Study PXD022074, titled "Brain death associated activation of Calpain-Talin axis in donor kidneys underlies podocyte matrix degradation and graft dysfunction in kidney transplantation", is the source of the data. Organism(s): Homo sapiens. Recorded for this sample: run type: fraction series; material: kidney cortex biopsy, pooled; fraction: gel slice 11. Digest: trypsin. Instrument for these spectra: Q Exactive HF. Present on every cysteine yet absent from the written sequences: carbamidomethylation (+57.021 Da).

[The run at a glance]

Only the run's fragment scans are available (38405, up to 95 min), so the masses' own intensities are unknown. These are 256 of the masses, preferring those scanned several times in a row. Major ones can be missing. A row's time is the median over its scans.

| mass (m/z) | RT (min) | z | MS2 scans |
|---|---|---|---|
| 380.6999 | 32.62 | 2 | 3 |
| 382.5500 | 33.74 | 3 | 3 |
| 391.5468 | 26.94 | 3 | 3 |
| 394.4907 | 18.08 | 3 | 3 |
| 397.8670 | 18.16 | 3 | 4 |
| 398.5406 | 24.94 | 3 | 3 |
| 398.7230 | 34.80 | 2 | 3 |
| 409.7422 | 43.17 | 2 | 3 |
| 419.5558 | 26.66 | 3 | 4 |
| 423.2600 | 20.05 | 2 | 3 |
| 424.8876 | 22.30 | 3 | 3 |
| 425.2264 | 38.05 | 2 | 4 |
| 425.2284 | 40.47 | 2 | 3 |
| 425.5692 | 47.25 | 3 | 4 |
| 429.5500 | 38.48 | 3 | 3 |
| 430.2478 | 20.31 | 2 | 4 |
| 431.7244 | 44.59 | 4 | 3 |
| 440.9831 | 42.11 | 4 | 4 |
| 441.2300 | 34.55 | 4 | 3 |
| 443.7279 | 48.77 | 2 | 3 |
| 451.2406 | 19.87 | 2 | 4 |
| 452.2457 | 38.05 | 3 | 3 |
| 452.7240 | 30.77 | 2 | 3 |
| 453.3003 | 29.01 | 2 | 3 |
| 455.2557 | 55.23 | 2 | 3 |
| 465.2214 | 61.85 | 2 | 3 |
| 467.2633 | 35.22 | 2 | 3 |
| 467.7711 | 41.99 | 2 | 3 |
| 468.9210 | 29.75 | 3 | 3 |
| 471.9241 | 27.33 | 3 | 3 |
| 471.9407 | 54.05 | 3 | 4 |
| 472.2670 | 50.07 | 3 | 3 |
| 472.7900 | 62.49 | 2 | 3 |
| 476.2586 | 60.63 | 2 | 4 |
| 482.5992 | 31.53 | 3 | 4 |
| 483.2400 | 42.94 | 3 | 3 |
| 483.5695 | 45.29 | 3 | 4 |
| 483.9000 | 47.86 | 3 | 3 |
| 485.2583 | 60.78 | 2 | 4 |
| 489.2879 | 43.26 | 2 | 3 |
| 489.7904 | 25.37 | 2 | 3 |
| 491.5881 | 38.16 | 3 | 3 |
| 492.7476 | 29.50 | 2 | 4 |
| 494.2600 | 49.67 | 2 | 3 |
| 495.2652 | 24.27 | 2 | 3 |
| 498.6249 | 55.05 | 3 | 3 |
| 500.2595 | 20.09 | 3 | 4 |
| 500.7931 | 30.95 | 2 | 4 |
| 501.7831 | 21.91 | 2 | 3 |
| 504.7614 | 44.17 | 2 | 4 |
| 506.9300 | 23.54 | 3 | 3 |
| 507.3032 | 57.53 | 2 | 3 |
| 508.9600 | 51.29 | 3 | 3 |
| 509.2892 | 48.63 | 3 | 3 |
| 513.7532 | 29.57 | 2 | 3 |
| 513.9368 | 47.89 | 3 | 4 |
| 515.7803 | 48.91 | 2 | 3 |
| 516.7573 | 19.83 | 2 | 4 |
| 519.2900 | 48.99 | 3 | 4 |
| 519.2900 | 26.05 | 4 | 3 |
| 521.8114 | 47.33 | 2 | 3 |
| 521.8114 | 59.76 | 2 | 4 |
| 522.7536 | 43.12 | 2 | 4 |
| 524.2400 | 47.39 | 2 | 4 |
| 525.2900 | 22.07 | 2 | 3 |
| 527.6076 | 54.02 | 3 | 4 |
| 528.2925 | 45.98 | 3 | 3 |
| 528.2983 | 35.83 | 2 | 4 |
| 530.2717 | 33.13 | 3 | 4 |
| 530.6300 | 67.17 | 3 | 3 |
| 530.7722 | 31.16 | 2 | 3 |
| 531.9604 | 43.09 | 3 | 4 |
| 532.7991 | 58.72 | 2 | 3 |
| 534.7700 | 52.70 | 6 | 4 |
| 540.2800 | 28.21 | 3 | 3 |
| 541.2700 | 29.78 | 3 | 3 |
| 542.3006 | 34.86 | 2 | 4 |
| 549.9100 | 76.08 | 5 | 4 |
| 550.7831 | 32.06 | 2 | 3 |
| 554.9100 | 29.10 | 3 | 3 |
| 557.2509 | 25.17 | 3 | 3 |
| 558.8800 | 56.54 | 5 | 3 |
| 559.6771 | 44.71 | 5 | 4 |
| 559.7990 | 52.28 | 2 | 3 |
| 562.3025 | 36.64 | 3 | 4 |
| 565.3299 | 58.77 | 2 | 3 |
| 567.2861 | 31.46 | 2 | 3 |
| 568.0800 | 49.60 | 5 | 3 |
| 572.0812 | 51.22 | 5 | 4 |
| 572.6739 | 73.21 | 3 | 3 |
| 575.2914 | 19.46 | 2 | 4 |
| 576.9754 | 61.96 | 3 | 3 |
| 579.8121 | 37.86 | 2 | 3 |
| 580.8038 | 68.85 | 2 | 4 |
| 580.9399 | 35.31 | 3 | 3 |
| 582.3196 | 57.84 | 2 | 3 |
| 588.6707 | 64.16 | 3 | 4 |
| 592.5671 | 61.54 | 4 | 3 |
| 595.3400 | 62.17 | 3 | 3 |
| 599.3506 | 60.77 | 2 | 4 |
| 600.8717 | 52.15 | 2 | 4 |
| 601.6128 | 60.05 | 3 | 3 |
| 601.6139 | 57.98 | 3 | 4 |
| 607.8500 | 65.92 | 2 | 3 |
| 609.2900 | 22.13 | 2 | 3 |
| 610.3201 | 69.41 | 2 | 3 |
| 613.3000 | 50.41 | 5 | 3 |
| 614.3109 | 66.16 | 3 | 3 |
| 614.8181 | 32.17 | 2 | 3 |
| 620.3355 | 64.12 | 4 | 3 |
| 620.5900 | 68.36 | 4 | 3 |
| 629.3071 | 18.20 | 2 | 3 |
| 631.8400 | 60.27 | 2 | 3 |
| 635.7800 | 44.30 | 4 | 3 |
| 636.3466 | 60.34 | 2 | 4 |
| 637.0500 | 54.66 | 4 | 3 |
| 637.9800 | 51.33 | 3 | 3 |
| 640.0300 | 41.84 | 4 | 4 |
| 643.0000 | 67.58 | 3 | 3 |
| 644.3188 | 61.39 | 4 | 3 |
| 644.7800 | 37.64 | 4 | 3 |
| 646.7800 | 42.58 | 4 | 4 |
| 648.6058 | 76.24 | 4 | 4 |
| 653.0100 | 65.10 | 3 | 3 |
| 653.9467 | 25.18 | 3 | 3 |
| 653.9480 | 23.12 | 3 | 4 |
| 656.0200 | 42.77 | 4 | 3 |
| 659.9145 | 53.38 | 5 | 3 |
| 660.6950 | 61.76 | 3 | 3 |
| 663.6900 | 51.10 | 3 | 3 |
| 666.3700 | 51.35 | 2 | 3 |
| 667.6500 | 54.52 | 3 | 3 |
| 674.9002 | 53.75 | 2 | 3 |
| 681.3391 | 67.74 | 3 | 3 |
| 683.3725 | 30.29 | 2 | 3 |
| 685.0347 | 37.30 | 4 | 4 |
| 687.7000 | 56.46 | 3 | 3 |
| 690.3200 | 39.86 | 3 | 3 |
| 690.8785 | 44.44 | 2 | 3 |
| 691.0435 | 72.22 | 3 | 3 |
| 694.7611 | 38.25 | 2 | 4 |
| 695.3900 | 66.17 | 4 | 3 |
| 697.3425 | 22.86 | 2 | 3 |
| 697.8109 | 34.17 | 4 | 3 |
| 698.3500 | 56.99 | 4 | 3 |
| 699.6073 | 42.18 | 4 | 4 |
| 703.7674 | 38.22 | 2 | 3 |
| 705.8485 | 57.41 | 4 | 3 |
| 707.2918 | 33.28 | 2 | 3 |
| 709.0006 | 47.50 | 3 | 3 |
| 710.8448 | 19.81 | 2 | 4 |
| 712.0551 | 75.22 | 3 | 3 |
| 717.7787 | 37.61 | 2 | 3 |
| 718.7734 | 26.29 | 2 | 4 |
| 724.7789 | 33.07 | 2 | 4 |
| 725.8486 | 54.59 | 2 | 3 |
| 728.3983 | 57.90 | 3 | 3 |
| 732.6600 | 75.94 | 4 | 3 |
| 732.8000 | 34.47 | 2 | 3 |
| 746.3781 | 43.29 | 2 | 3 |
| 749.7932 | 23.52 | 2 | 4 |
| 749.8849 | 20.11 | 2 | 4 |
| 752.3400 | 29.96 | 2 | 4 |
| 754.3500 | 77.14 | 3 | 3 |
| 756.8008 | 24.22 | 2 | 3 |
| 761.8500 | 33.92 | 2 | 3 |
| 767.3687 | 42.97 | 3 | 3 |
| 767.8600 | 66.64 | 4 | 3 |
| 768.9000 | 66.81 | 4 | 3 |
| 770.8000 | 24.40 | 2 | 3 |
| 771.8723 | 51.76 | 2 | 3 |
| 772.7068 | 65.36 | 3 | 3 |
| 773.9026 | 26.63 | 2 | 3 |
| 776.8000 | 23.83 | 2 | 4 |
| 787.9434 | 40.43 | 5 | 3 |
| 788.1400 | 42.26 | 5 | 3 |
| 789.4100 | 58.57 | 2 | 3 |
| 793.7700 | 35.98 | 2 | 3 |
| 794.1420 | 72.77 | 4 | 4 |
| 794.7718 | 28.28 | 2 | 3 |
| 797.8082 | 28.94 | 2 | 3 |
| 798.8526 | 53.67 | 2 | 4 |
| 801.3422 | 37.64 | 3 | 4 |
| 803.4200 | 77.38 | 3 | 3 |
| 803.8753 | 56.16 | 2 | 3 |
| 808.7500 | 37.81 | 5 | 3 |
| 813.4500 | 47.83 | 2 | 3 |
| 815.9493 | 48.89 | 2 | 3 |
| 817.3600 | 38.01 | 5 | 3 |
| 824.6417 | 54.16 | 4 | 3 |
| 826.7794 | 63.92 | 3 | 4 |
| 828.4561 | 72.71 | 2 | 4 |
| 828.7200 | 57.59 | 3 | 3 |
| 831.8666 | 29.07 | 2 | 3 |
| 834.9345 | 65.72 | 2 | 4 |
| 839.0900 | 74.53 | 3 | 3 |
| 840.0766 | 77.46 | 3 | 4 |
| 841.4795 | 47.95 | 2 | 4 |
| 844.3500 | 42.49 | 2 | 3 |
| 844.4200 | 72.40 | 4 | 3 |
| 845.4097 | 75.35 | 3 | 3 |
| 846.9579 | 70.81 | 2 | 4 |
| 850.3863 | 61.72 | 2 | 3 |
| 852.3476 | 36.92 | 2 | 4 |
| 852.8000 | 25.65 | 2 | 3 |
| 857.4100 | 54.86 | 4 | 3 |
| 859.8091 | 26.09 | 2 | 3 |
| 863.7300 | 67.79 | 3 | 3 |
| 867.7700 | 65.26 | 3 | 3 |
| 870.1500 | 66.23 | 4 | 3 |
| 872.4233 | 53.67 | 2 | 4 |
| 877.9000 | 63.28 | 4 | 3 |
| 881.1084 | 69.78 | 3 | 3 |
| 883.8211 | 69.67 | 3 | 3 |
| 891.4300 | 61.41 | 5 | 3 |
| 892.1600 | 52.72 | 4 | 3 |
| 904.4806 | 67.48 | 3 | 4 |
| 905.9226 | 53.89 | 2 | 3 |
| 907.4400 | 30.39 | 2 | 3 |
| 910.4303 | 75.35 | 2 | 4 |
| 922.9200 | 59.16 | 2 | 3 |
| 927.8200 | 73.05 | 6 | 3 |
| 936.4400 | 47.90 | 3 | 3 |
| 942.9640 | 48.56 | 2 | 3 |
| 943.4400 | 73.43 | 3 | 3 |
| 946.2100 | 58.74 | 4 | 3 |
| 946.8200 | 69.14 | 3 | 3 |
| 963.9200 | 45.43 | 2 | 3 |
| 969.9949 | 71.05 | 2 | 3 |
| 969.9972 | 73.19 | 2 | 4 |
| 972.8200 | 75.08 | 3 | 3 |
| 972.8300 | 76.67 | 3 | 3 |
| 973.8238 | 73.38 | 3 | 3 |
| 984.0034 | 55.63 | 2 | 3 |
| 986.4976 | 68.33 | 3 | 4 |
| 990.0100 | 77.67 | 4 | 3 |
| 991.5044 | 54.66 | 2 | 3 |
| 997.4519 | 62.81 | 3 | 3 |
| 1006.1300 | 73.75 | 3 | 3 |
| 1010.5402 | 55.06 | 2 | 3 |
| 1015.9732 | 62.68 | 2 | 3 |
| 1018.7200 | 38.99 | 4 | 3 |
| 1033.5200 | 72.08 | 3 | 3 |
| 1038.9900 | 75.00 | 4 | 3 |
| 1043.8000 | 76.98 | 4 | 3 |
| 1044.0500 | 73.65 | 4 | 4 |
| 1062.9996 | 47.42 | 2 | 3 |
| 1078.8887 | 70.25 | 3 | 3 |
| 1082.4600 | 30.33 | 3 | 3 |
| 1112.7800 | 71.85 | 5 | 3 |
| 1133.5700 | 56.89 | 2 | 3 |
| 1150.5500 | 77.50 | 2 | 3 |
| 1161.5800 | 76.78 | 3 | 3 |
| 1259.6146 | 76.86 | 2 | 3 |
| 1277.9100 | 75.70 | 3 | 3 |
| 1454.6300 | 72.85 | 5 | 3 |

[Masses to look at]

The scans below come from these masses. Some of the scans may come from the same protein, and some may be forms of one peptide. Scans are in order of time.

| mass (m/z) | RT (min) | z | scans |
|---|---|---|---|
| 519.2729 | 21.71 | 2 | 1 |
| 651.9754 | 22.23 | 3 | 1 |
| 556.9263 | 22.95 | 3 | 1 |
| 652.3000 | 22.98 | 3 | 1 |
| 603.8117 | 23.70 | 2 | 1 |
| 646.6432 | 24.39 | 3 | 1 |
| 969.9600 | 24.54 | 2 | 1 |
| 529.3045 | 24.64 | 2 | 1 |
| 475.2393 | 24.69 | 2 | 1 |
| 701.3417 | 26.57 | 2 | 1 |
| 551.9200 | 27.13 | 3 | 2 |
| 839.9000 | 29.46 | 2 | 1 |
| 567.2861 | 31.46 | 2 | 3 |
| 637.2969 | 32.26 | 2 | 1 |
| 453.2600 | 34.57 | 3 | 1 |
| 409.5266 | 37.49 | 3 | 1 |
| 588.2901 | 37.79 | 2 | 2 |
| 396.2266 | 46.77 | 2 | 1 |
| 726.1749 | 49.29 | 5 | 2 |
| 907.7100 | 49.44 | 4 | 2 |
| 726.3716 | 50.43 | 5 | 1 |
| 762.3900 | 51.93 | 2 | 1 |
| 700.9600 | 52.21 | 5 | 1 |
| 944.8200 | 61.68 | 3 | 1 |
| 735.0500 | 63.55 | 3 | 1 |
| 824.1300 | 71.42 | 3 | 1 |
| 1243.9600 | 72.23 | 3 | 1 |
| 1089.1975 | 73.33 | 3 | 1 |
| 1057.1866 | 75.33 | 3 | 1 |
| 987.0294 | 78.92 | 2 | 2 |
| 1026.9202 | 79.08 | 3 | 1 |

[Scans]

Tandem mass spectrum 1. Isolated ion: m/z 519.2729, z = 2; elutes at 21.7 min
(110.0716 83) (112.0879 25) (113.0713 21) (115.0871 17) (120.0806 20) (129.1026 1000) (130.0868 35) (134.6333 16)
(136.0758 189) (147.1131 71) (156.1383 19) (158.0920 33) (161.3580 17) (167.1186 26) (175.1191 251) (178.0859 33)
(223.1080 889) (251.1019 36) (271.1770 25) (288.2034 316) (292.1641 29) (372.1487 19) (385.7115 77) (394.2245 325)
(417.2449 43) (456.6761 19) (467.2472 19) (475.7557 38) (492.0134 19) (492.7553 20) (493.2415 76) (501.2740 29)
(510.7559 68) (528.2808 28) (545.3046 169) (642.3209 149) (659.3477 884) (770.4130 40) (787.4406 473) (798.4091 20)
Peak annotations: 175.12 y1 +R, 288.20 y2 +L, 417.24 y3 +E, 545.30 y4 +Q, 659.35 y5 +N, 787.44 y6 +K, 394.22 y6^2, 475.76 y7^2 +Y, 251.10 b2 +SY, 493.24 b4 +KN, 158.09 y1-NH3, 271.18 y2-NH3, 528.28 y4-NH3, 642.32 y5-NH3, 770.41 y6-NH3, 385.71 y6-NH3^2, 467.25 y7-NH3^2, 223.11 a2, 510.76 precursor-NH3^2, 292.16 internal-YK, 372.15 internal-NQE, 112.09 Imm-R-NH3, 136.08 Imm-Y
Interpretation: SYKNQELR
Certainty: 99%
Alternatives: none

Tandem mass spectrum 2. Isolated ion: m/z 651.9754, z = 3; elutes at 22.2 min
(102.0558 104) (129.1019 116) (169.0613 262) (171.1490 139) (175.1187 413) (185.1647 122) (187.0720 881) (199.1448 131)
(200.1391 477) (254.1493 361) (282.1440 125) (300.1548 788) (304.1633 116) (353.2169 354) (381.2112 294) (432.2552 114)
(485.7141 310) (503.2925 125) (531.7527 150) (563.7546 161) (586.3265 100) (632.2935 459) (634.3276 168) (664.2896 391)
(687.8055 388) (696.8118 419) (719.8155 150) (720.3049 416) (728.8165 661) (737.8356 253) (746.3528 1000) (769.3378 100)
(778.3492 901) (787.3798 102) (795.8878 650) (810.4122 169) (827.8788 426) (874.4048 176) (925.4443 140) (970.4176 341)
Peak annotations: 175.12 y1 +R, 304.16 y2 +E, 432.26 y3 +K, 503.29 y4 +A, 787.38 y6 +HM[+15.9949], 874.40 y7 +S, 563.75 y9^2 +HD, 664.29 y11^2 +SN, 728.82 y12^2 +E, 778.35 y13^2 +V, 827.88 y14^2 +V, 187.07 b2 +EG, 300.15 b3 +I, 586.33 y5-CH4SO, 925.44 y8-CH4SO, 632.29 y11-CH4SO^2, 696.81 y12-CH4SO^2, 719.82 y12-H2O^2, 720.30 y12-NH3^2, 746.35 y13-CH4SO^2, 769.34 y13-H2O^2, 795.89 y14-CH4SO^2, 169.06 b2-H2O, 282.14 b3-H2O, 381.21 b4-H2O, 810.41 b8-H2O, 531.75 b10-H2O^2, 102.06 a1, 171.15 internal-VV-CO, 199.14 internal-VV, 200.14 internal-AK
Interpretation: EGIVVESNHDSHM[+15.9949]AKER
Certainty: 98%
Alternatives: none

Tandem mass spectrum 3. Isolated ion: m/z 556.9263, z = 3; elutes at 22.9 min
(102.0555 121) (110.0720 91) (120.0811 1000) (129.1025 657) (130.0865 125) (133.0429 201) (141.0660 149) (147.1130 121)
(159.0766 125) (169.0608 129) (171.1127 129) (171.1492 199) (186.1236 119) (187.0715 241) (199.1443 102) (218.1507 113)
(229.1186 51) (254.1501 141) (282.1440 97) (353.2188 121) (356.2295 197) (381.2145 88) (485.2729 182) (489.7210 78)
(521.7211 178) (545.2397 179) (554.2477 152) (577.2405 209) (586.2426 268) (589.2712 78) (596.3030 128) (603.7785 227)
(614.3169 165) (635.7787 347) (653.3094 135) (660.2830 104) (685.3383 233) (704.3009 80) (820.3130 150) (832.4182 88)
Relative to scan 2, the neutral mass is about 285.15 Da lighter. Shared peaks include that scan's b2. Moved by the same mass, divided by the ion's charge: that scan's y3 to 147.11 (y1 here), y4 to 218.15 (y2 here), y7 to 589.27 (y5 here), y11^2 to 521.72 (y9^2 here), y12^2 to 586.24 (y10^2 here).
Peak annotations: 147.11 y1 +K, 218.15 y2 +A, 589.27 y5 +SHM[+15.9949], 704.30 y6 +D, 521.72 y9^2 +SNH, 586.24 y10^2 +E, 635.78 y11^2 +V, 187.07 b2 +EG, 129.10 y1-H2O, 130.09 y1-NH3, 489.72 y9-CH4SO^2, 554.25 y10-CH4SO^2, 577.24 y10-H2O^2, 603.78 y11-CH4SO^2, 169.06 b2-H2O, 282.14 b3-H2O, 381.21 b4-H2O, 102.06 a1, 159.08 a2, 110.07 Imm-H
Interpretation: EGIVVESNHDSHM[+15.9949]AK
Certainty: 99%
Alternatives: none

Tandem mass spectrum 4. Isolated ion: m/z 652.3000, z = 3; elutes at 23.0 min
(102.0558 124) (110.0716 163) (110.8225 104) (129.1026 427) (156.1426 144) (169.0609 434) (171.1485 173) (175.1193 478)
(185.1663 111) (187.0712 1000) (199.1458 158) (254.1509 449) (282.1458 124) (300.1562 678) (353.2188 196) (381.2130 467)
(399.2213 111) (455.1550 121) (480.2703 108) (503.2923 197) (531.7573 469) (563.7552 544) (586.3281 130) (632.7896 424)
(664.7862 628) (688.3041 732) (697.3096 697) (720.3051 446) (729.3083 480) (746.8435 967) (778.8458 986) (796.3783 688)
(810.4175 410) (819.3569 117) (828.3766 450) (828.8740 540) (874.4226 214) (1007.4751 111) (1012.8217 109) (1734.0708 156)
Compared with scan 2, this peptide measures about 0.97 Da heavier. Recurring here: that scan's b2, b3, y1, y4, y7 and y9^2. Shifted by that mass, divided by the ion's charge: scan 2's y11^2 to 664.79, y12^2 to 729.31, y13^2 to 778.85, y14^2 to 828.38.
Peak annotations: 175.12 y1 +R, 503.29 y4 +AKE, 874.42 y7 +SHM[+15.9949], 563.76 y9^2 +HD, 664.79 y11^2 +SN[+0.9840], 729.31 y12^2 +E, 778.85 y13^2 +V, 828.38 y14^2 +V, 187.07 b2 +EG, 300.16 b3 +I, 399.22 b4 +V, 586.33 y5-CH4SO, 810.42 y7-CH4SO, 531.76 y9-CH4SO^2, 632.79 y11-CH4SO^2, 697.31 y12-CH4SO^2, 720.31 y12-H2O^2, 746.84 y13-CH4SO^2, 796.38 y14-CH4SO^2, 169.06 b2-H2O, 282.15 b3-H2O, 381.21 b4-H2O, 102.06 a1, 171.15 internal-VV-CO, 199.15 internal-VV, 455.16 internal-SN[+0.9840]HD, 110.07 Imm-H, 828.87 y14^2+i
Interpretation: EGIVVESN[+0.9840]HDSHM[+15.9949]AKER
Certainty: 95%
Alternatives: none

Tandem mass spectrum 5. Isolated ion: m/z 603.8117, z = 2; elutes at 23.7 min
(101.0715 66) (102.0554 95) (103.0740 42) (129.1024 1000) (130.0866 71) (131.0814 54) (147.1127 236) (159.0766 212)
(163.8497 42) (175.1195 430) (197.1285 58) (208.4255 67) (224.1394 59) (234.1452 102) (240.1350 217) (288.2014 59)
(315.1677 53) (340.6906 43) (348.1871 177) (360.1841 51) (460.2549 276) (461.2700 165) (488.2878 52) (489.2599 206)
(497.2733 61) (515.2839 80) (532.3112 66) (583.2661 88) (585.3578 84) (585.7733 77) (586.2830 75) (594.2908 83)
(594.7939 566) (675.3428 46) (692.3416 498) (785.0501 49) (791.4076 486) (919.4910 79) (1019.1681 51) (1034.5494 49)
Peak annotations: 147.11 y1 +K, 234.15 y2 +S, 348.19 y4 +GG, 461.27 y5 +L, 532.31 y6 +A, 692.34 y7 +C, 791.41 y8 +V, 919.49 y9 +K, 460.25 y9^2, 159.08 b2 +TG, 515.28 b5 +EKV, 129.10 y1-H2O, 130.09 y1-NH3, 497.27 b5-H2O, 131.08 a2, 315.17 internal-GEK, 102.06 Imm-E
Interpretation: TGEKVCALGGSK
Certainty: 99%
Alternatives: none

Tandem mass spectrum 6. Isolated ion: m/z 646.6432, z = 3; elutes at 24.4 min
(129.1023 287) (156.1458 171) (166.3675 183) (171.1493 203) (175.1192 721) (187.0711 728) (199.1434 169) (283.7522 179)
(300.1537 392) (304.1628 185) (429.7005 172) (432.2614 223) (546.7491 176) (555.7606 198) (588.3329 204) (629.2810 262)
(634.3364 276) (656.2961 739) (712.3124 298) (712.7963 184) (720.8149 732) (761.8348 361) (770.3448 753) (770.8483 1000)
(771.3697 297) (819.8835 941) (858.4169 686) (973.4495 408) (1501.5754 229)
Against scan 2, this peptide measures about 16.00 Da lighter. Recurring here: scan 2's b2, b3, y1, y2 and y3. Shifted by that mass, divided by the ion's charge: that scan's y7 to 858.42, y9^2 to 555.76, y11^2 to 656.30, y12^2 to 720.81, y13^2 to 770.34.
Peak annotations: 175.12 y1 +R, 304.16 y2 +E, 432.26 y3 +K, 634.34 y5 +MA, 858.42 y7 +SH, 973.45 y8 +D, 555.76 y9^2 +H, 656.30 y11^2 +SN, 720.81 y12^2 +E, 770.34 y13^2 +V, 819.88 y14^2 +V, 187.07 b2 +EG, 300.15 b3 +I, 546.75 y9-H2O^2, 712.31 y12-NH3^2, 761.83 y13-NH3^2, 171.15 internal-VV-CO, 199.14 internal-VV, 770.85 y13^2+i
Interpretation: EGIVVESNHDSHMAKER
Certainty: 99%
Alternatives: none

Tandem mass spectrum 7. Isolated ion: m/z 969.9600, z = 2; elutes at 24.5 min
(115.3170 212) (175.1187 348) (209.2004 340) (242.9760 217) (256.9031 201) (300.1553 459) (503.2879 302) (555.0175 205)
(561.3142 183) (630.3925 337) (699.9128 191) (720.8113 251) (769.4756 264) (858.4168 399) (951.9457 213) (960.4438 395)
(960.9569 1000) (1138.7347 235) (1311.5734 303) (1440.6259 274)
Peak annotations: 175.12 y1 +R, 503.29 y4 +AKE, 858.42 y7 +SHM, 1311.57 y11, 1440.63 y12 +E, 720.81 y12^2, 300.16 b3 +EGI, 960.44 precursor-H2O^2
Interpretation: EGIVVESNHDSHMAKER isolated at M+1
Certainty: 90%
Alternatives: none

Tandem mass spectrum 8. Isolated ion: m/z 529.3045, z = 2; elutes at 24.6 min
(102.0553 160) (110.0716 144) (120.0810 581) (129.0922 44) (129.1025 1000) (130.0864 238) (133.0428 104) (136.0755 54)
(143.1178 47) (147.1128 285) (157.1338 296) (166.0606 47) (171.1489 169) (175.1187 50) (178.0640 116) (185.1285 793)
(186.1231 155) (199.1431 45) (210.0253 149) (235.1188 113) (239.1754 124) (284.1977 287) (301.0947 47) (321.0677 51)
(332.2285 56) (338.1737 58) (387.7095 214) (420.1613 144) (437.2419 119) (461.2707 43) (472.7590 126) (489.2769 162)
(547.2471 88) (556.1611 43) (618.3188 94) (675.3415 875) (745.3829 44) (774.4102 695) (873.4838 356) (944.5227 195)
Peak annotations: 147.11 y1 +K, 489.28 y4 +GRE, 618.32 y5 +E, 675.34 y6 +G, 338.17 y6^2, 774.41 y7 +V, 387.71 y7^2, 873.48 y8 +V, 437.24 y8^2, 944.52 y9 +A, 472.76 y9^2, 185.13 b2 +IA, 284.20 b3 +V, 129.10 y1-H2O, 130.09 y1-NH3, 157.13 a2, 171.15 internal-VV-CO, 199.14 internal-VV, 102.06 Imm-E
Interpretation: IAVVGEGREK
Certainty: 99%
Alternatives: none

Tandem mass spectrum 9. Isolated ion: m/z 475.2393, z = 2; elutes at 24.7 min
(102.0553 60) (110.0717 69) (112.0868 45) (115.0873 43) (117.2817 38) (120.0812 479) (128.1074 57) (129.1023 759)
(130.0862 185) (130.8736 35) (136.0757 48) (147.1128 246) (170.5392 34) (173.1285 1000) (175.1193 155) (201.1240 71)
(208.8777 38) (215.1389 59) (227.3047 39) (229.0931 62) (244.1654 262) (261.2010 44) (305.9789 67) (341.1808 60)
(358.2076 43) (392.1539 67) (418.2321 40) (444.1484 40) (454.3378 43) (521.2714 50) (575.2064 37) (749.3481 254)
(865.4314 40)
Peak annotations: 147.11 y1 +K, 244.17 y2 +P, 358.21 y3 +N, 521.27 y4 +Y, 201.12 b2 +SI, 129.10 y1-H2O, 130.09 y1-NH3, 341.18 y3-NH3, 173.13 a2, 229.09 internal-NN, 392.15 internal-NNY, 136.08 Imm-Y
Interpretation: SINNYNPK
Certainty: 99%
Alternatives: none

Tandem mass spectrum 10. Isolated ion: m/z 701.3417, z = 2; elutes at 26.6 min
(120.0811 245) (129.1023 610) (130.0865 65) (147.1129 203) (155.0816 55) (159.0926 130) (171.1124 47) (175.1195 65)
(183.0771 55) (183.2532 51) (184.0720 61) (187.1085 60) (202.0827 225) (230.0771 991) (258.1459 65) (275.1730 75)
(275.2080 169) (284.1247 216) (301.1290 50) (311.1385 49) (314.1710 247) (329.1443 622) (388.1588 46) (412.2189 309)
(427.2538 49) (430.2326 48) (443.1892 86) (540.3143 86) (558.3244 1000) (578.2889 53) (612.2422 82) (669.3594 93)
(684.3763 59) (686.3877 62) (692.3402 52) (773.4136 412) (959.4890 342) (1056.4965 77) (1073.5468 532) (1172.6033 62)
Peak annotations: 147.11 y1 +K, 275.21 y2 +K, 558.32 y5 +PGE, 686.39 y6 +Q, 773.41 y7 +S, 959.49 y8 +W, 1073.55 y9 +N, 1172.60 y10 +V, 230.08 b2 +ND, 329.14 b3 +V, 443.19 b4 +N, 129.10 y1-H2O, 130.09 y1-NH3, 540.31 y5-H2O, 669.36 y6-NH3, 578.29 y10-NH3^2, 311.14 b3-H2O, 612.24 b5-NH3, 202.08 a2, 692.34 precursor-H2O^2, 155.08 internal-PG, 258.15 internal-EK, 284.12 internal-PGE, 301.13 internal-NW, 388.16 internal-NWS, 412.22 internal-PGEK, 159.09 Imm-W
Interpretation: NDVNWSQPGEKK
Certainty: 99%
Alternatives: none

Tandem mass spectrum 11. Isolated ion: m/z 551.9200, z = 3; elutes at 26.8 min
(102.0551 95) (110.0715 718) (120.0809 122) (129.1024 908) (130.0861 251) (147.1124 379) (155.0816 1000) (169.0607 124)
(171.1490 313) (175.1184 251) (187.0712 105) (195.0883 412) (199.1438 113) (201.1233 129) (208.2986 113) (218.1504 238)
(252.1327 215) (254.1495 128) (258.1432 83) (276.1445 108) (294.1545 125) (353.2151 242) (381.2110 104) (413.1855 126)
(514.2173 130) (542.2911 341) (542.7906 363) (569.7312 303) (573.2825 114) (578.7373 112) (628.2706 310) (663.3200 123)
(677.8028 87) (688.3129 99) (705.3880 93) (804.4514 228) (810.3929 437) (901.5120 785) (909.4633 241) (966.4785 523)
Against scan 3, the neutral mass is about 15.02 Da lighter. Shared peaks include scan 3's b2, y1 and y2. Shifted by that mass, divided by the ion's charge: scan 3's y9^2 to 514.22, y10^2 to 578.74, y11^2 to 628.27.
Peak annotations: 147.11 y1 +K, 218.15 y2 +A, 573.28 y5 +SHM, 688.31 y6 +D, 413.19 y7^2 +H, 514.22 y9^2 +SN[+0.9840], 578.74 y10^2 +E, 628.27 y11^2 +V, 677.80 y12^2 +V, 187.07 b2 +EG, 129.10 y1-H2O, 130.09 y1-NH3, 201.12 y2-NH3, 569.73 y10-H2O^2, 169.06 b2-H2O, 381.21 b4-H2O, 102.06 a1, 110.07 Imm-H
Interpretation: EGIVVESN[+0.9840]HDSHMAK
Certainty: 95%
Alternatives: none

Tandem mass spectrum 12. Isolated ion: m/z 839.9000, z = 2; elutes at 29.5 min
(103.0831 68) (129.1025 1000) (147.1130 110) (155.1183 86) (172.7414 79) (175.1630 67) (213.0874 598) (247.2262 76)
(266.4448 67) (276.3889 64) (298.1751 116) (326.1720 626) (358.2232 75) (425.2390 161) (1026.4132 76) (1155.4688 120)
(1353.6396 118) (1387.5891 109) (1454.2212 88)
Peak annotations: 147.11 y1 +K, 1353.64 y12, 213.09 b2 +[+26.0157]-EG, 326.17 b3 +I, 425.24 b4 +V, 129.10 y1-H2O, 298.18 a3
Interpretation: [+26.0157]-EGIVVESNHDSHMAK
Certainty: 40%
Alternatives: none

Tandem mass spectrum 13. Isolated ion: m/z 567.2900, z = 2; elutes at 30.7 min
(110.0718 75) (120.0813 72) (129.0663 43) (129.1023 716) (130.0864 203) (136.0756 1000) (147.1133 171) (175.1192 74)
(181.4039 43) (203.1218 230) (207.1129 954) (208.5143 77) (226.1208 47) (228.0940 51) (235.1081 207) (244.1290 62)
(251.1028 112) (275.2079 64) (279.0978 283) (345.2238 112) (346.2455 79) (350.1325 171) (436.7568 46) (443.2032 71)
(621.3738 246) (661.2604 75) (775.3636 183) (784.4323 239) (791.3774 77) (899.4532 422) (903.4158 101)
Peak annotations: 147.11 y1 +K, 275.21 y2 +K, 346.25 y3 +A, 621.37 y5 +FQ, 784.43 y6 +Y, 899.45 y7 +D, 235.11 b2 +AY, 350.13 b3 +D, 129.10 y1-H2O, 130.09 y1-NH3, 207.11 a2, 251.10 internal-YD-CO, 279.10 internal-YD, 120.08 Imm-F, 136.08 Imm-Y
Interpretation: AYDYFQAKK
Certainty: 90%
Alternatives: none

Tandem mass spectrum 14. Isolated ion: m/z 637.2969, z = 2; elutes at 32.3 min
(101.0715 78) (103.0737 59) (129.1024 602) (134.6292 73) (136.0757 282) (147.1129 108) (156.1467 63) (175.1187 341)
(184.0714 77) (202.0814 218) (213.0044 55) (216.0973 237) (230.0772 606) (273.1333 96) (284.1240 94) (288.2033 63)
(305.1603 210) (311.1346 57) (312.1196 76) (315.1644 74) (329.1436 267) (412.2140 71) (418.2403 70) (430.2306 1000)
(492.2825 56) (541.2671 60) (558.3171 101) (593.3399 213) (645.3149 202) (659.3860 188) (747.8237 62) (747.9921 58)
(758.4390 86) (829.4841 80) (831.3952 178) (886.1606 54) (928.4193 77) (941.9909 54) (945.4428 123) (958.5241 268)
Relative to scan 10, this peptide measures about 128.09 Da lighter. The peaks in common include scan 10's b2, b3 and y1. Shifted by that mass: that scan's y5 to 430.23 (y4 here), y7 to 645.31 (y6 here), y8 to 831.40 (y7 here), y9 to 945.44 (y8 here).
Peak annotations: 147.11 y1 +K, 430.23 y4 +PGE, 645.31 y6 +SQ, 831.40 y7 +W, 945.44 y8 +N, 230.08 b2 +ND, 329.14 b3 +V, 129.10 y1-H2O, 315.16 y3-H2O, 412.21 y4-H2O, 541.27 y5-NH3, 928.42 y8-NH3, 311.13 b3-H2O, 312.12 b3-NH3, 202.08 a2, 216.10 internal-SQ, 284.12 internal-PGE, 101.07 Imm-Q
Interpretation: NDVNWSQPGEK
Certainty: 99%
Alternatives: none

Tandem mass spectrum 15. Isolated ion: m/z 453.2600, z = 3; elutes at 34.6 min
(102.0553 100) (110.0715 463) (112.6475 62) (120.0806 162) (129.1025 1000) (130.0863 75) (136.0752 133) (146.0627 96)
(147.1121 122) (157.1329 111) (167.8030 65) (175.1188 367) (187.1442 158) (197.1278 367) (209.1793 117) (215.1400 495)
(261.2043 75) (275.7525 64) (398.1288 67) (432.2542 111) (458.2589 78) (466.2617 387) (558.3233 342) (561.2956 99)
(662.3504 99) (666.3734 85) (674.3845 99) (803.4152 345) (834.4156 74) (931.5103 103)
Peak annotations: 175.12 y1 +R, 432.25 y3 +KE, 561.30 y4 +E, 674.38 y5 +L, 803.42 y6 +E, 931.51 y7 +K, 466.26 y7^2, 558.32 y9^2 +AL, 666.37 b6-H2O, 102.06 a1, 215.14 a2
Interpretation: EIALKELEKER
Certainty: 99%
Alternatives: none

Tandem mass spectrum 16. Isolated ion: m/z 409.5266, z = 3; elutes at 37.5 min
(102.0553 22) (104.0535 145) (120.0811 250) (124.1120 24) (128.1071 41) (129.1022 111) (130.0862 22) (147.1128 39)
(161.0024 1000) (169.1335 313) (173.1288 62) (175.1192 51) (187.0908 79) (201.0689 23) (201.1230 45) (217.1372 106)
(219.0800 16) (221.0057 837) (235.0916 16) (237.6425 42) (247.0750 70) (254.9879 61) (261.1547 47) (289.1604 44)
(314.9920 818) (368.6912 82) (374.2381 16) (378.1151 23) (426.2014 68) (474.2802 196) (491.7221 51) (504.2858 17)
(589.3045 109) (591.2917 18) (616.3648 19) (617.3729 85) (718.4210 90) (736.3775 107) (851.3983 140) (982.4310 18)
Peak annotations: 175.12 y1 +R, 289.16 y2 +N, 474.28 y4 +GK, 237.64 y4^2, 589.30 y5 +D, 736.38 y6 +F, 368.69 y6^2, 851.40 y7 +D, 426.20 y7^2, 982.43 y8 +M, 491.72 y8^2, 217.14 a2, 378.12 internal-MMD, 104.05 Imm-M, 120.08 Imm-F
Interpretation: LMMDFDGKNR
Certainty: 99%
Alternatives: none

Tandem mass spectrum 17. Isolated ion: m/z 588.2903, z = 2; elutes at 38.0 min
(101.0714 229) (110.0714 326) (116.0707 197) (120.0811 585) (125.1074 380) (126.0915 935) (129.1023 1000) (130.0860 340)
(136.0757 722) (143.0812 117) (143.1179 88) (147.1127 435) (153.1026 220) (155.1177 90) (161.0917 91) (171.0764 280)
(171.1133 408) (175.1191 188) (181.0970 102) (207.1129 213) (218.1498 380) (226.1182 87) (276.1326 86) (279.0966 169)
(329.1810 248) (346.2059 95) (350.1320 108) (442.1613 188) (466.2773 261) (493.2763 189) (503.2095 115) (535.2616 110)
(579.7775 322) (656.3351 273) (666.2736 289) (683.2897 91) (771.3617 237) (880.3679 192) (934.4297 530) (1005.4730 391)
Peak annotations: 147.11 y1 +K, 218.15 y2 +A, 346.21 y3 +Q, 493.28 y4 +F, 656.34 y5 +Y, 771.36 y6 +D, 934.43 y7 +Y, 1005.47 y8 +A, 171.11 b1 +[+42.0106]-K, 129.10 y1-H2O, 130.09 y1-NH3, 329.18 y3-NH3, 503.21 b4-NH3, 666.27 b5-NH3, 143.12 a1, 579.78 precursor-NH3^2, 276.13 internal-FQ, 279.10 internal-YD, 350.13 internal-AYD, 442.16 internal-YDY, 101.07 Imm-Q, 120.08 Imm-F, 136.08 Imm-Y
Interpretation: [+42.0106]-KAYDYFQAK
Certainty: 90%
Alternatives: none

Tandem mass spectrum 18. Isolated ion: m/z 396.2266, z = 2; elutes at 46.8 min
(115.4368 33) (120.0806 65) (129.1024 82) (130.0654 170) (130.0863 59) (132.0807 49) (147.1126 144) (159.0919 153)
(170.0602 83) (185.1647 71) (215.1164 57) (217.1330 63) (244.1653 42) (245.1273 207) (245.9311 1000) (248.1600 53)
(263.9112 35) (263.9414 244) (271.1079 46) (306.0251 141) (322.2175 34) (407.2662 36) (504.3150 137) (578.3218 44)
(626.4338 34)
Peak annotations: nothing assigned
Interpretation: unknown

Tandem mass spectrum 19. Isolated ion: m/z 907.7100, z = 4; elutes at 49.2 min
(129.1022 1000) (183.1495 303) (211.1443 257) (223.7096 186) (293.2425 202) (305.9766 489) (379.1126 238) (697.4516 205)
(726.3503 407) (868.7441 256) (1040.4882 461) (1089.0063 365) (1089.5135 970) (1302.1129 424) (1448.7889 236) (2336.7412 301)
Peak annotations: 1040.49 y19^2, 1089.01 y20^2 +P, 726.35 y20^3, 1302.11 y24^2, 129.10 y1-H2O, 1089.51 y20^2+i
Interpretation: KIPIVSSLADPLDTPPDSKEGIVVESNHDSHMAK isolated at M+1
Certainty: 55%
Alternatives: none

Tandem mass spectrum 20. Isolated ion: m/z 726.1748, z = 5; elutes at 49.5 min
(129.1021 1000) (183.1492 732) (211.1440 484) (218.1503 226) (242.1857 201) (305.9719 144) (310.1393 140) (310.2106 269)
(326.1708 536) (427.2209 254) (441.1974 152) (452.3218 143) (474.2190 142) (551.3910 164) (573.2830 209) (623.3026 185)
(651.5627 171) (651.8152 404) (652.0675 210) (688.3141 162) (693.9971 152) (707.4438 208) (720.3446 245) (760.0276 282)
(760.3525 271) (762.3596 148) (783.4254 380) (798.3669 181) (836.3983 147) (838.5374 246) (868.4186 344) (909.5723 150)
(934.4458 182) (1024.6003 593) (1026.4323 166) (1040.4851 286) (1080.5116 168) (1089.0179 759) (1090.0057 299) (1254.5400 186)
Relative to scan 11, this peptide measures about 1973.10 Da heavier. The peaks in common include that scan's y2, y5 and y6.
Peak annotations: 218.15 y2 +AK, 573.28 y5 +SHM, 688.31 y6 +D, 1026.43 y9 +SNH, 1254.54 y11 +VE, 762.36 y14^2 +GIV, 934.45 y17^2 +SKE, 623.30 y17^3, 1040.49 y19^2 +PD, 694.00 y19^3, 1089.02 y20^2 +P, 760.03 y21^3 +T, 798.37 y22^3 +D, 868.42 y24^3 +PL, 242.19 b2 +KI, 452.32 b4 +PI, 551.39 b5 +V, 838.54 b8 +SSL, 909.57 b9 +A, 1024.60 b10 +D, 129.10 y1-H2O, 1080.51 y20-NH3^2, 707.44 b7-H2O, 183.15 internal-IP-CO, 211.14 internal-IP, 310.14 internal-PPD, 310.21 internal-PIV, 326.17 internal-DPL, 427.22 internal-PLDT, 441.20 internal-DPLD
Interpretation: KIPIVSSLADPLDTPPDSKEGIVVESNHDSHMAK
Certainty: 99%
Alternatives: none

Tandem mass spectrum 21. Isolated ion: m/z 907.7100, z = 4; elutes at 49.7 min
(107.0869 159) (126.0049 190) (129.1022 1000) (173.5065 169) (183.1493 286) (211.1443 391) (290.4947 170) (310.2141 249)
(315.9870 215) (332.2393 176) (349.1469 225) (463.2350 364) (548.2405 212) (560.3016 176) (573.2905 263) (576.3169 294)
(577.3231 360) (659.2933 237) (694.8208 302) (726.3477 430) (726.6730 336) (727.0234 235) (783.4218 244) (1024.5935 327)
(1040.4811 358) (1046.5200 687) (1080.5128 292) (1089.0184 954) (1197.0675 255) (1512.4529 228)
Peak annotations: 573.29 y5, 1040.48 y19^2, 1089.02 y20^2 +P, 726.35 y20^3, 1197.07 y22^2 +DT, 1024.59 b10, 129.10 y1-H2O, 1080.51 y20-NH3^2, 310.21 internal-PIV
Interpretation: KIPIVSSLADPLDTPPDSKEGIVVESNHDSHMAK isolated at M+1
Certainty: 60%
Alternatives: none

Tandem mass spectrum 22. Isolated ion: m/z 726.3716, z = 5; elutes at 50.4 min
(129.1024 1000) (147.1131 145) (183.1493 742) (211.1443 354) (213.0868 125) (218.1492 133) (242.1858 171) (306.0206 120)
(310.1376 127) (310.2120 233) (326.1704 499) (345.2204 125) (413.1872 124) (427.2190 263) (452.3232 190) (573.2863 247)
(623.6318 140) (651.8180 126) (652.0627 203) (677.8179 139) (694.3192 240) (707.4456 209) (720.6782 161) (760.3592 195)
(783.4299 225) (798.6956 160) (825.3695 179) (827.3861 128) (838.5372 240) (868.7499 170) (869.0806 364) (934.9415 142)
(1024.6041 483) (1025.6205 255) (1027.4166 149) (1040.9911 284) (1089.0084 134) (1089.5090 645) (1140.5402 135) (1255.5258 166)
Compared with scan 20, the neutral mass is about 0.98 Da heavier. Recurring here: scan 20's b2, b4, b8, b10, y2 and y5. Moved by the same mass, divided by the ion's charge: that scan's y9 to 1027.42, y11 to 1255.53, y17^2 to 934.94, y17^3 to 623.63, y19^2 to 1040.99.
Peak annotations: 147.11 y1 +K, 218.15 y2 +A, 573.29 y5 +SHM, 825.37 y7 +HD, 413.19 y7^2, 1027.42 y9 +SN[+0.9840], 1255.53 y11 +VE, 677.82 y12^2 +V, 827.39 y15^2 +EGI, 934.94 y17^2 +SK, 623.63 y17^3, 1040.99 y19^2 +PD, 694.32 y19^3, 1089.51 y20^2 +P, 760.36 y21^3 +T, 798.70 y22^3 +D, 868.75 y24^3 +PL, 242.19 b2 +KI, 452.32 b4 +PI, 838.54 b8, 1024.60 b10 +AD, 129.10 y1-H2O, 707.45 b7-H2O, 183.15 internal-IP-CO, 211.14 internal-IP, 213.09 internal-DP, 310.14 internal-PPD, 310.21 internal-PIV, 326.17 internal-DPL, 427.22 internal-PLDT, 869.08 y24^3+i
Interpretation: KIPIVSSLADPLDTPPDSKEGIVVESN[+0.9840]HDSHMAK
Certainty: 98%
Alternatives: none

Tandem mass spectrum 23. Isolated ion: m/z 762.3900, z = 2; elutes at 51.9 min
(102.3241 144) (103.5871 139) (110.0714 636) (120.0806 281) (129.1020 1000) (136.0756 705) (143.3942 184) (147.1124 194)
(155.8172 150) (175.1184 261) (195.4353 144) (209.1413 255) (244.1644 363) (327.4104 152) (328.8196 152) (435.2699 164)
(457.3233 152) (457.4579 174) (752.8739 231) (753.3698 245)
Peak annotations: nothing assigned
Interpretation: not identified

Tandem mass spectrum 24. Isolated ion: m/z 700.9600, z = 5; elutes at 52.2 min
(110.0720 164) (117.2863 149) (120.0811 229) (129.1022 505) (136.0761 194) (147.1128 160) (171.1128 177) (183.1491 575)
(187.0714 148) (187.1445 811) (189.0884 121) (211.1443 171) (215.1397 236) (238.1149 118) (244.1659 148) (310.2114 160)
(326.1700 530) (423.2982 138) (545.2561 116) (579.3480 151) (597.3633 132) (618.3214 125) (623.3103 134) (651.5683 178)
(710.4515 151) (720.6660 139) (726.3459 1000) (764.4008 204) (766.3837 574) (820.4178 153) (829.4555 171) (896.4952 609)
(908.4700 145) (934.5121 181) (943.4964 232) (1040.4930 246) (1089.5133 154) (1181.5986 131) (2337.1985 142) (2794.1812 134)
Peak annotations: 147.11 y1 +K, 623.31 y17^3, 1040.49 y19^2 +PD, 726.35 y20^3 +P, 211.14 b2 +IP, 423.30 b4 +IV, 597.36 b6 +SS, 710.45 b7 +L, 896.50 b9 +AD, 129.10 y1-H2O, 579.35 b6-H2O, 183.15 a2, 310.21 internal-PIV, 326.17 internal-DPL, 110.07 Imm-H
Interpretation: IPIVSSLADPLDTPPDSKEGIVVESNHDSHMAK isolated at M+2
Certainty: 85%
Alternatives: none

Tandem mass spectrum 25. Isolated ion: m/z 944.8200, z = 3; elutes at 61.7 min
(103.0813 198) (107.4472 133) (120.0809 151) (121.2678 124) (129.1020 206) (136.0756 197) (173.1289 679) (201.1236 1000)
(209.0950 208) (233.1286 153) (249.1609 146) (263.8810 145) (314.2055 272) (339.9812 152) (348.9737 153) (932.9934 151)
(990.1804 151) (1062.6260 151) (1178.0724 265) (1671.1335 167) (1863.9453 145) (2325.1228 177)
Peak annotations: 932.99 y15^2, 201.12 b2 +TV, 314.21 b3 +L, 129.10 y1-H2O, 173.13 a2, 136.08 Imm-Y
Interpretation: TVLYPYCAPYALELDYRQN[+0.9840]LIQK
Certainty: 35%
Alternatives: TVLYPYCAPYALELDYRQNLIQ[+0.9840]K 10%; TVLYPYCAPYALELDYRQ[+0.9840]NLIQK 10%; TVLYPYCAPYALELDYRQNLIQK isolated at M+1 5%

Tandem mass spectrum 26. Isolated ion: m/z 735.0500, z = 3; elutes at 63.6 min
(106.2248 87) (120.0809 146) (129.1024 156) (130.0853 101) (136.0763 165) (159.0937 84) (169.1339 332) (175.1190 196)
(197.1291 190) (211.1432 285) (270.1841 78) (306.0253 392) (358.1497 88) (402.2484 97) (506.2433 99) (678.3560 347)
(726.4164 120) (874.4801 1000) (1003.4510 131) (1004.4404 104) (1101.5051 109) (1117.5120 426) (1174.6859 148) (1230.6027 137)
Peak annotations: 175.12 y1 +R, 402.25 y4 +AVG, 678.36 y6 +FE, 874.48 y8 +PV, 211.14 b2 +IP, 1117.51 b9, 1230.60 b10 +L, 169.13 internal-VP-CO, 197.13 internal-VP, 120.08 Imm-F, 136.08 Imm-Y
Interpretation: IPRDVYEDELVPVFEAVGR
Certainty: 90%
Alternatives: none

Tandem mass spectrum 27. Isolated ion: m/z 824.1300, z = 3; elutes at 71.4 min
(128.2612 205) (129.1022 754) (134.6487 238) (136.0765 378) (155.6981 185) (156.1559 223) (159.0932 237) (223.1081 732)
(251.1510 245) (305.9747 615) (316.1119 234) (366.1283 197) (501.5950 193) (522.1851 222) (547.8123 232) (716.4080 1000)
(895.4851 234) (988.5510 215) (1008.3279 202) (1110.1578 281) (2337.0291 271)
Peak annotations: 716.41 y6, 988.55 y9 +GSK, 366.13 b3 +SYD, 223.11 a2, 316.11 internal-DEA, 136.08 Imm-Y
Interpretation: SYDEAILHLVVAGLGSKPLISMR isolated at M+1
Certainty: 60%
Alternatives: none

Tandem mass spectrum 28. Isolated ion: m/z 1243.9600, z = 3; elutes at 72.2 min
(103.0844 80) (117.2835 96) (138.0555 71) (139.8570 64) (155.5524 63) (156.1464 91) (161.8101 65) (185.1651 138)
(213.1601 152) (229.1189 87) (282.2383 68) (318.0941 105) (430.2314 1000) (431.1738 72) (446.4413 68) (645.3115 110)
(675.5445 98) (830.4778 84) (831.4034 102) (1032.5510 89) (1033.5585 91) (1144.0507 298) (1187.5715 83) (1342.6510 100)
Peak annotations: 430.23 y4, 645.31 y6 +SQ, 831.40 y7 +W, 1144.05 y22^2, 1342.65 y26^2, 213.16 b2 +LV, 185.17 a2, 229.12 internal-DL, 318.09 internal-SDD
Interpretation: LVSDDLDSSLANLVGNLGIGN[+0.9840]GTTKNDVNWSQPGEK isolated at M+1
Certainty: 35%
Alternatives: LVSDDLDSSLANLVGNLGIGNGTTKNDVN[+0.9840]WSQPGEK isolated at M+1 10%; LVSDDLDSSLANLVGNLGIGNGTTKN[+0.9840]DVNWSQPGEK isolated at M+1 5%; LVSDDLDSSLANLVGN[+0.9840]LGIGNGTTKNDVNWSQPGEK isolated at M+1 5%

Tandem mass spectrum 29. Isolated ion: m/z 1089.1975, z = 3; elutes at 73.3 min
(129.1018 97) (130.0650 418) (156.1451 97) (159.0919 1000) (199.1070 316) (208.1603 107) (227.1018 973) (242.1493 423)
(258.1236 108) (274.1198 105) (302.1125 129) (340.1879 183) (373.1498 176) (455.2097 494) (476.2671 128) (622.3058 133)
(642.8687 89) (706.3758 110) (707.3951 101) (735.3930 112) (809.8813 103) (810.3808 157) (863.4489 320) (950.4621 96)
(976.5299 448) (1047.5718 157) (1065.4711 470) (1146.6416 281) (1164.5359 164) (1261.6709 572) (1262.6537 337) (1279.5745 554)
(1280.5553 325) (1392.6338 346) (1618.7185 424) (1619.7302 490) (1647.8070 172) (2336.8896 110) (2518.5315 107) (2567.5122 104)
Peak annotations: 476.27 y4, 706.38 y6 +VM, 950.46 y8 +ED, 1065.47 y9 +D, 1164.54 y10 +V, 1279.57 y11 +D, 1392.63 y12 +I, 809.88 y14^2 +PE, 242.15 b2 +IQ, 735.39 b6, 863.45 b7 +Q, 976.53 b8 +I, 1047.57 b9 +A, 1146.64 b10 +V, 1261.67 b11 +D, 1647.81 b14 +WAE, 129.10 y1-H2O, 707.40 a6, 199.11 internal-EP-CO, 227.10 internal-EP, 258.12 internal-WA, 274.12 internal-DW-CO, 302.11 internal-DW, 340.19 internal-PEI, 373.15 internal-DWA, 455.21 internal-PEID, 159.09 Imm-W, 810.38 y14^2+i
Interpretation: IQLWGHQIAVDWAEPEIDVDEDVMETVK
Certainty: 99%
Alternatives: none

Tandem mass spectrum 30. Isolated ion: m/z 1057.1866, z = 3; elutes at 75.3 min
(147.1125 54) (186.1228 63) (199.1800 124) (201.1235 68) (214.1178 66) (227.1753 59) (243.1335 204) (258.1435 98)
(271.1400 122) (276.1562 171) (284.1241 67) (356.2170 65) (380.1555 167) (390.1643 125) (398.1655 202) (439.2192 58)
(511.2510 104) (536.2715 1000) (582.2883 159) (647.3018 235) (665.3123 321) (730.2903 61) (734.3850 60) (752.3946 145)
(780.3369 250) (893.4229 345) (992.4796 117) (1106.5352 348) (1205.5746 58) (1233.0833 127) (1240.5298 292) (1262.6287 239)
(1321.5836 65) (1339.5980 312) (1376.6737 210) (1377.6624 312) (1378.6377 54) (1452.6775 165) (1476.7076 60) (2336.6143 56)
Peak annotations: 147.11 y1 +K, 276.16 y2 +E, 439.22 y3 +Y, 536.27 y4 +P, 665.31 y5 +E, 780.34 y6 +D, 893.42 y7 +L, 992.48 y8 +V, 1106.54 y9 +N, 1262.63 y11 +GV, 1376.67 y12 +N, 398.17 b5, 511.25 b6 +L, 582.29 b7 +A, 752.39 b9 +GL, 1240.53 b13, 1339.60 b14 +V, 1452.68 b15 +I, 258.14 y2-H2O, 647.30 y5-H2O, 380.16 b5-H2O, 734.39 b9-H2O, 1321.58 b14-H2O, 186.12 internal-VN-CO, 199.18 internal-II-CO, 214.12 internal-VN, 227.18 internal-II, 243.13 internal-LE, 271.14 internal-VNG, 284.12 internal-PAD, 356.22 internal-IIE, 390.16 internal-EPY
Interpretation: GGPADLAGLEDEDVIIEVNGVNVLDEPYEK
Certainty: 99%
Alternatives: none

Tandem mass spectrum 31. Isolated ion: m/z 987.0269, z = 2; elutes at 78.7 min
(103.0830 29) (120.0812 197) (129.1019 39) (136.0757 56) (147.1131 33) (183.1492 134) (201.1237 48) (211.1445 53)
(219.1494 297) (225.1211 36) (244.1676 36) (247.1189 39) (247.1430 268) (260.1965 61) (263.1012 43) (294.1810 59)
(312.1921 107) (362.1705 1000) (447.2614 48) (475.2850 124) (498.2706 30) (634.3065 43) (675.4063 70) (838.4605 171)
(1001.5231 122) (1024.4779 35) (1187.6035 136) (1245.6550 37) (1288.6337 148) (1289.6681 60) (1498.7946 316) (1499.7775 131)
Peak annotations: 147.11 y1 +K, 260.20 y2 +I, 475.29 y4 +SQ, 675.41 y6 +SL, 838.46 y7 +Y, 1001.52 y8 +Y, 1187.60 y9 +W, 1288.63 y10 +T, 1498.79 y12 +PL, 247.14 b2 +VF, 362.17 b3 +D, 129.10 y1-H2O, 219.15 a2, 183.15 internal-LP-CO, 201.12 internal-SL, 211.14 internal-LP, 263.10 internal-FD, 294.18 internal-PLT-H2O, 312.19 internal-PLT, 498.27 internal-PLTW, 120.08 Imm-F, 136.08 Imm-Y
Interpretation: VFDLPLTWYYSLSQIK
Certainty: 99%
Alternatives: none

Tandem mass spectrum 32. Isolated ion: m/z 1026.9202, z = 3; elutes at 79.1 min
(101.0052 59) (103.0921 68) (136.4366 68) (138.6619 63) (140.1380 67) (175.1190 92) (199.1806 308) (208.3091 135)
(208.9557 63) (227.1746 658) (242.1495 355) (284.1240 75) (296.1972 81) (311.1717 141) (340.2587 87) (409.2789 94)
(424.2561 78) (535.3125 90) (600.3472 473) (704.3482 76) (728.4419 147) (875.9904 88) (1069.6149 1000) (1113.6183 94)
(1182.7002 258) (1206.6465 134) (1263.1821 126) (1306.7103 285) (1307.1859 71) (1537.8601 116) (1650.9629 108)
Peak annotations: 175.12 y1 +R, 600.35 y5, 728.44 y6 +K, 1069.61 y9 +PMI, 535.31 y9^2, 1182.70 y10 +L, 1650.96 y14, 227.17 b2 +LL, 340.26 b3 +L, 199.18 a2, 242.15 internal-LQ
Interpretation: LLLQSIGESAMSVVLNQLLPMIKPVTQR
Certainty: 90%
Alternatives: none

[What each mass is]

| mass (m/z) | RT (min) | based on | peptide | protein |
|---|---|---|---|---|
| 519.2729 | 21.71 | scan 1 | SYKNQELR | CTNNBL1 |
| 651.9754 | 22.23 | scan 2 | EGIVVESNHDSHM[+15.9949]AKER | PDZK1 |
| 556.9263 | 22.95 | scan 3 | EGIVVESNHDSHM[+15.9949]AK | PDZK1 |
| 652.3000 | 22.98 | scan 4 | EGIVVESN[+0.9840]HDSHM[+15.9949]AKER | PDZK1 |
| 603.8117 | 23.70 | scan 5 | TGEKVCALGGSK | WDR1 |
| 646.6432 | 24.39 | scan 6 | EGIVVESNHDSHMAKER | PDZK1 |
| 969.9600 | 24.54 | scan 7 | EGIVVESNHDSHMAKER isolated at M+1 | PDZK1 |
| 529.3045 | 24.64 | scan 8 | IAVVGEGREK | WDR1 |
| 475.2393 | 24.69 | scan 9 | SINNYNPK | YTHDF2 |
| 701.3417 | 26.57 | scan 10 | NDVNWSQPGEKK | PICALM |
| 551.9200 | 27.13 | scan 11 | EGIVVESN[+0.9840]HDSHMAK | PDZK1 |
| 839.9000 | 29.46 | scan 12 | [+26.0157]-EGIVVESNHDSHMAK (only a guess) | PDZK1, if the peptide is right |
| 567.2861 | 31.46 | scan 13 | AYDYFQAKK | PDZK1 (or a close relative) |
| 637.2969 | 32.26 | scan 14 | NDVNWSQPGEK | PICALM |
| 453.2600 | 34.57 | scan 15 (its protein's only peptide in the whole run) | EIALKELEKER | BTN2A1 (rests on one peptide) |
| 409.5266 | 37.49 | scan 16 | LMMDFDGKNR | RBM47 |
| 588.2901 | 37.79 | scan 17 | [+42.0106]-KAYDYFQAK | PDZK1 (or a close relative) |
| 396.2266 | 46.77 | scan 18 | unassigned | - |
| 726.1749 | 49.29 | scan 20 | KIPIVSSLADPLDTPPDSKEGIVVESNHDSHMAK | PDZK1 |
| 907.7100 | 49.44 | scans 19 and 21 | KIPIVSSLADPLDTPPDSKEGIVVESNHDSHMAK isolated at M+1 (uncertain) | PDZK1, if the peptide is right |
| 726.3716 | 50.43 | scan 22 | KIPIVSSLADPLDTPPDSKEGIVVESN[+0.9840]HDSHMAK | PDZK1 |
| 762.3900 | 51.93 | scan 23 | unassigned | - |
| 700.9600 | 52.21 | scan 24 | IPIVSSLADPLDTPPDSKEGIVVESNHDSHMAK isolated at M+2 | PDZK1 |
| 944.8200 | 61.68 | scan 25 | TVLYPYCAPYALELDYRQN[+0.9840]LIQK (only a guess) | PDE12, if the peptide is right |
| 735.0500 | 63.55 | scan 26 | IPRDVYEDELVPVFEAVGR | RBM47 |
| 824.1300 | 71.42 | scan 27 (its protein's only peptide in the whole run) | SYDEAILHLVVAGLGSKPLISMR isolated at M+1 (uncertain) | BTN2A1, if the peptide is right (rests on one peptide) |
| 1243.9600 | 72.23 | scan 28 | LVSDDLDSSLANLVGNLGIGN[+0.9840]GTTKNDVNWSQPGEK isolated at M+1 (only a guess) | PICALM, if the peptide is right |
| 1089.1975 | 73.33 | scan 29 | IQLWGHQIAVDWAEPEIDVDEDVMETVK | RBM47 |
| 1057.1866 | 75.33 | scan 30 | GGPADLAGLEDEDVIIEVNGVNVLDEPYEK | PDZK1 (or a close relative) |
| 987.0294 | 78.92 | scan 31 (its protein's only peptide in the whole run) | VFDLPLTWYYSLSQIK | MIGA1 (rests on one peptide) |
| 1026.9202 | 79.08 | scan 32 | LLLQSIGESAMSVVLNQLLPMIKPVTQR | SCFD2 |

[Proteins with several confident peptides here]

- Scans 2, 3, 4, 6, 7, 11, 13, 17, 20, 22, 24 and 30: 7 peptides of Na(+)/H(+) exchange regulatory cofactor NHE-RF3 (PDZK1, Q5T2W1). These scans cover residues 409-438 and 458-502 of its 519 residues. 3 of the peptides could also come from a close relative. Scans 12, 19 and 21 may belong here too.
- Scans 5 and 8: 2 peptides of WD repeat-containing protein 1 (WDR1, O75083). These scans cover residues 117-126 and 220-231 of its 606 residues.
- Scans 10 and 14: 2 peptides of Phosphatidylinositol-binding clathrin assembly protein (PICALM, Q13492). These scans cover residues 560-571 of its 652 residues. Scan 28 may belong here too.
- Scans 16, 26 and 29: 3 peptides of RNA-binding protein 47 (RBM47, A0AV96). These scans cover residues 78-96, 102-111 and 219-246 of its 593 residues.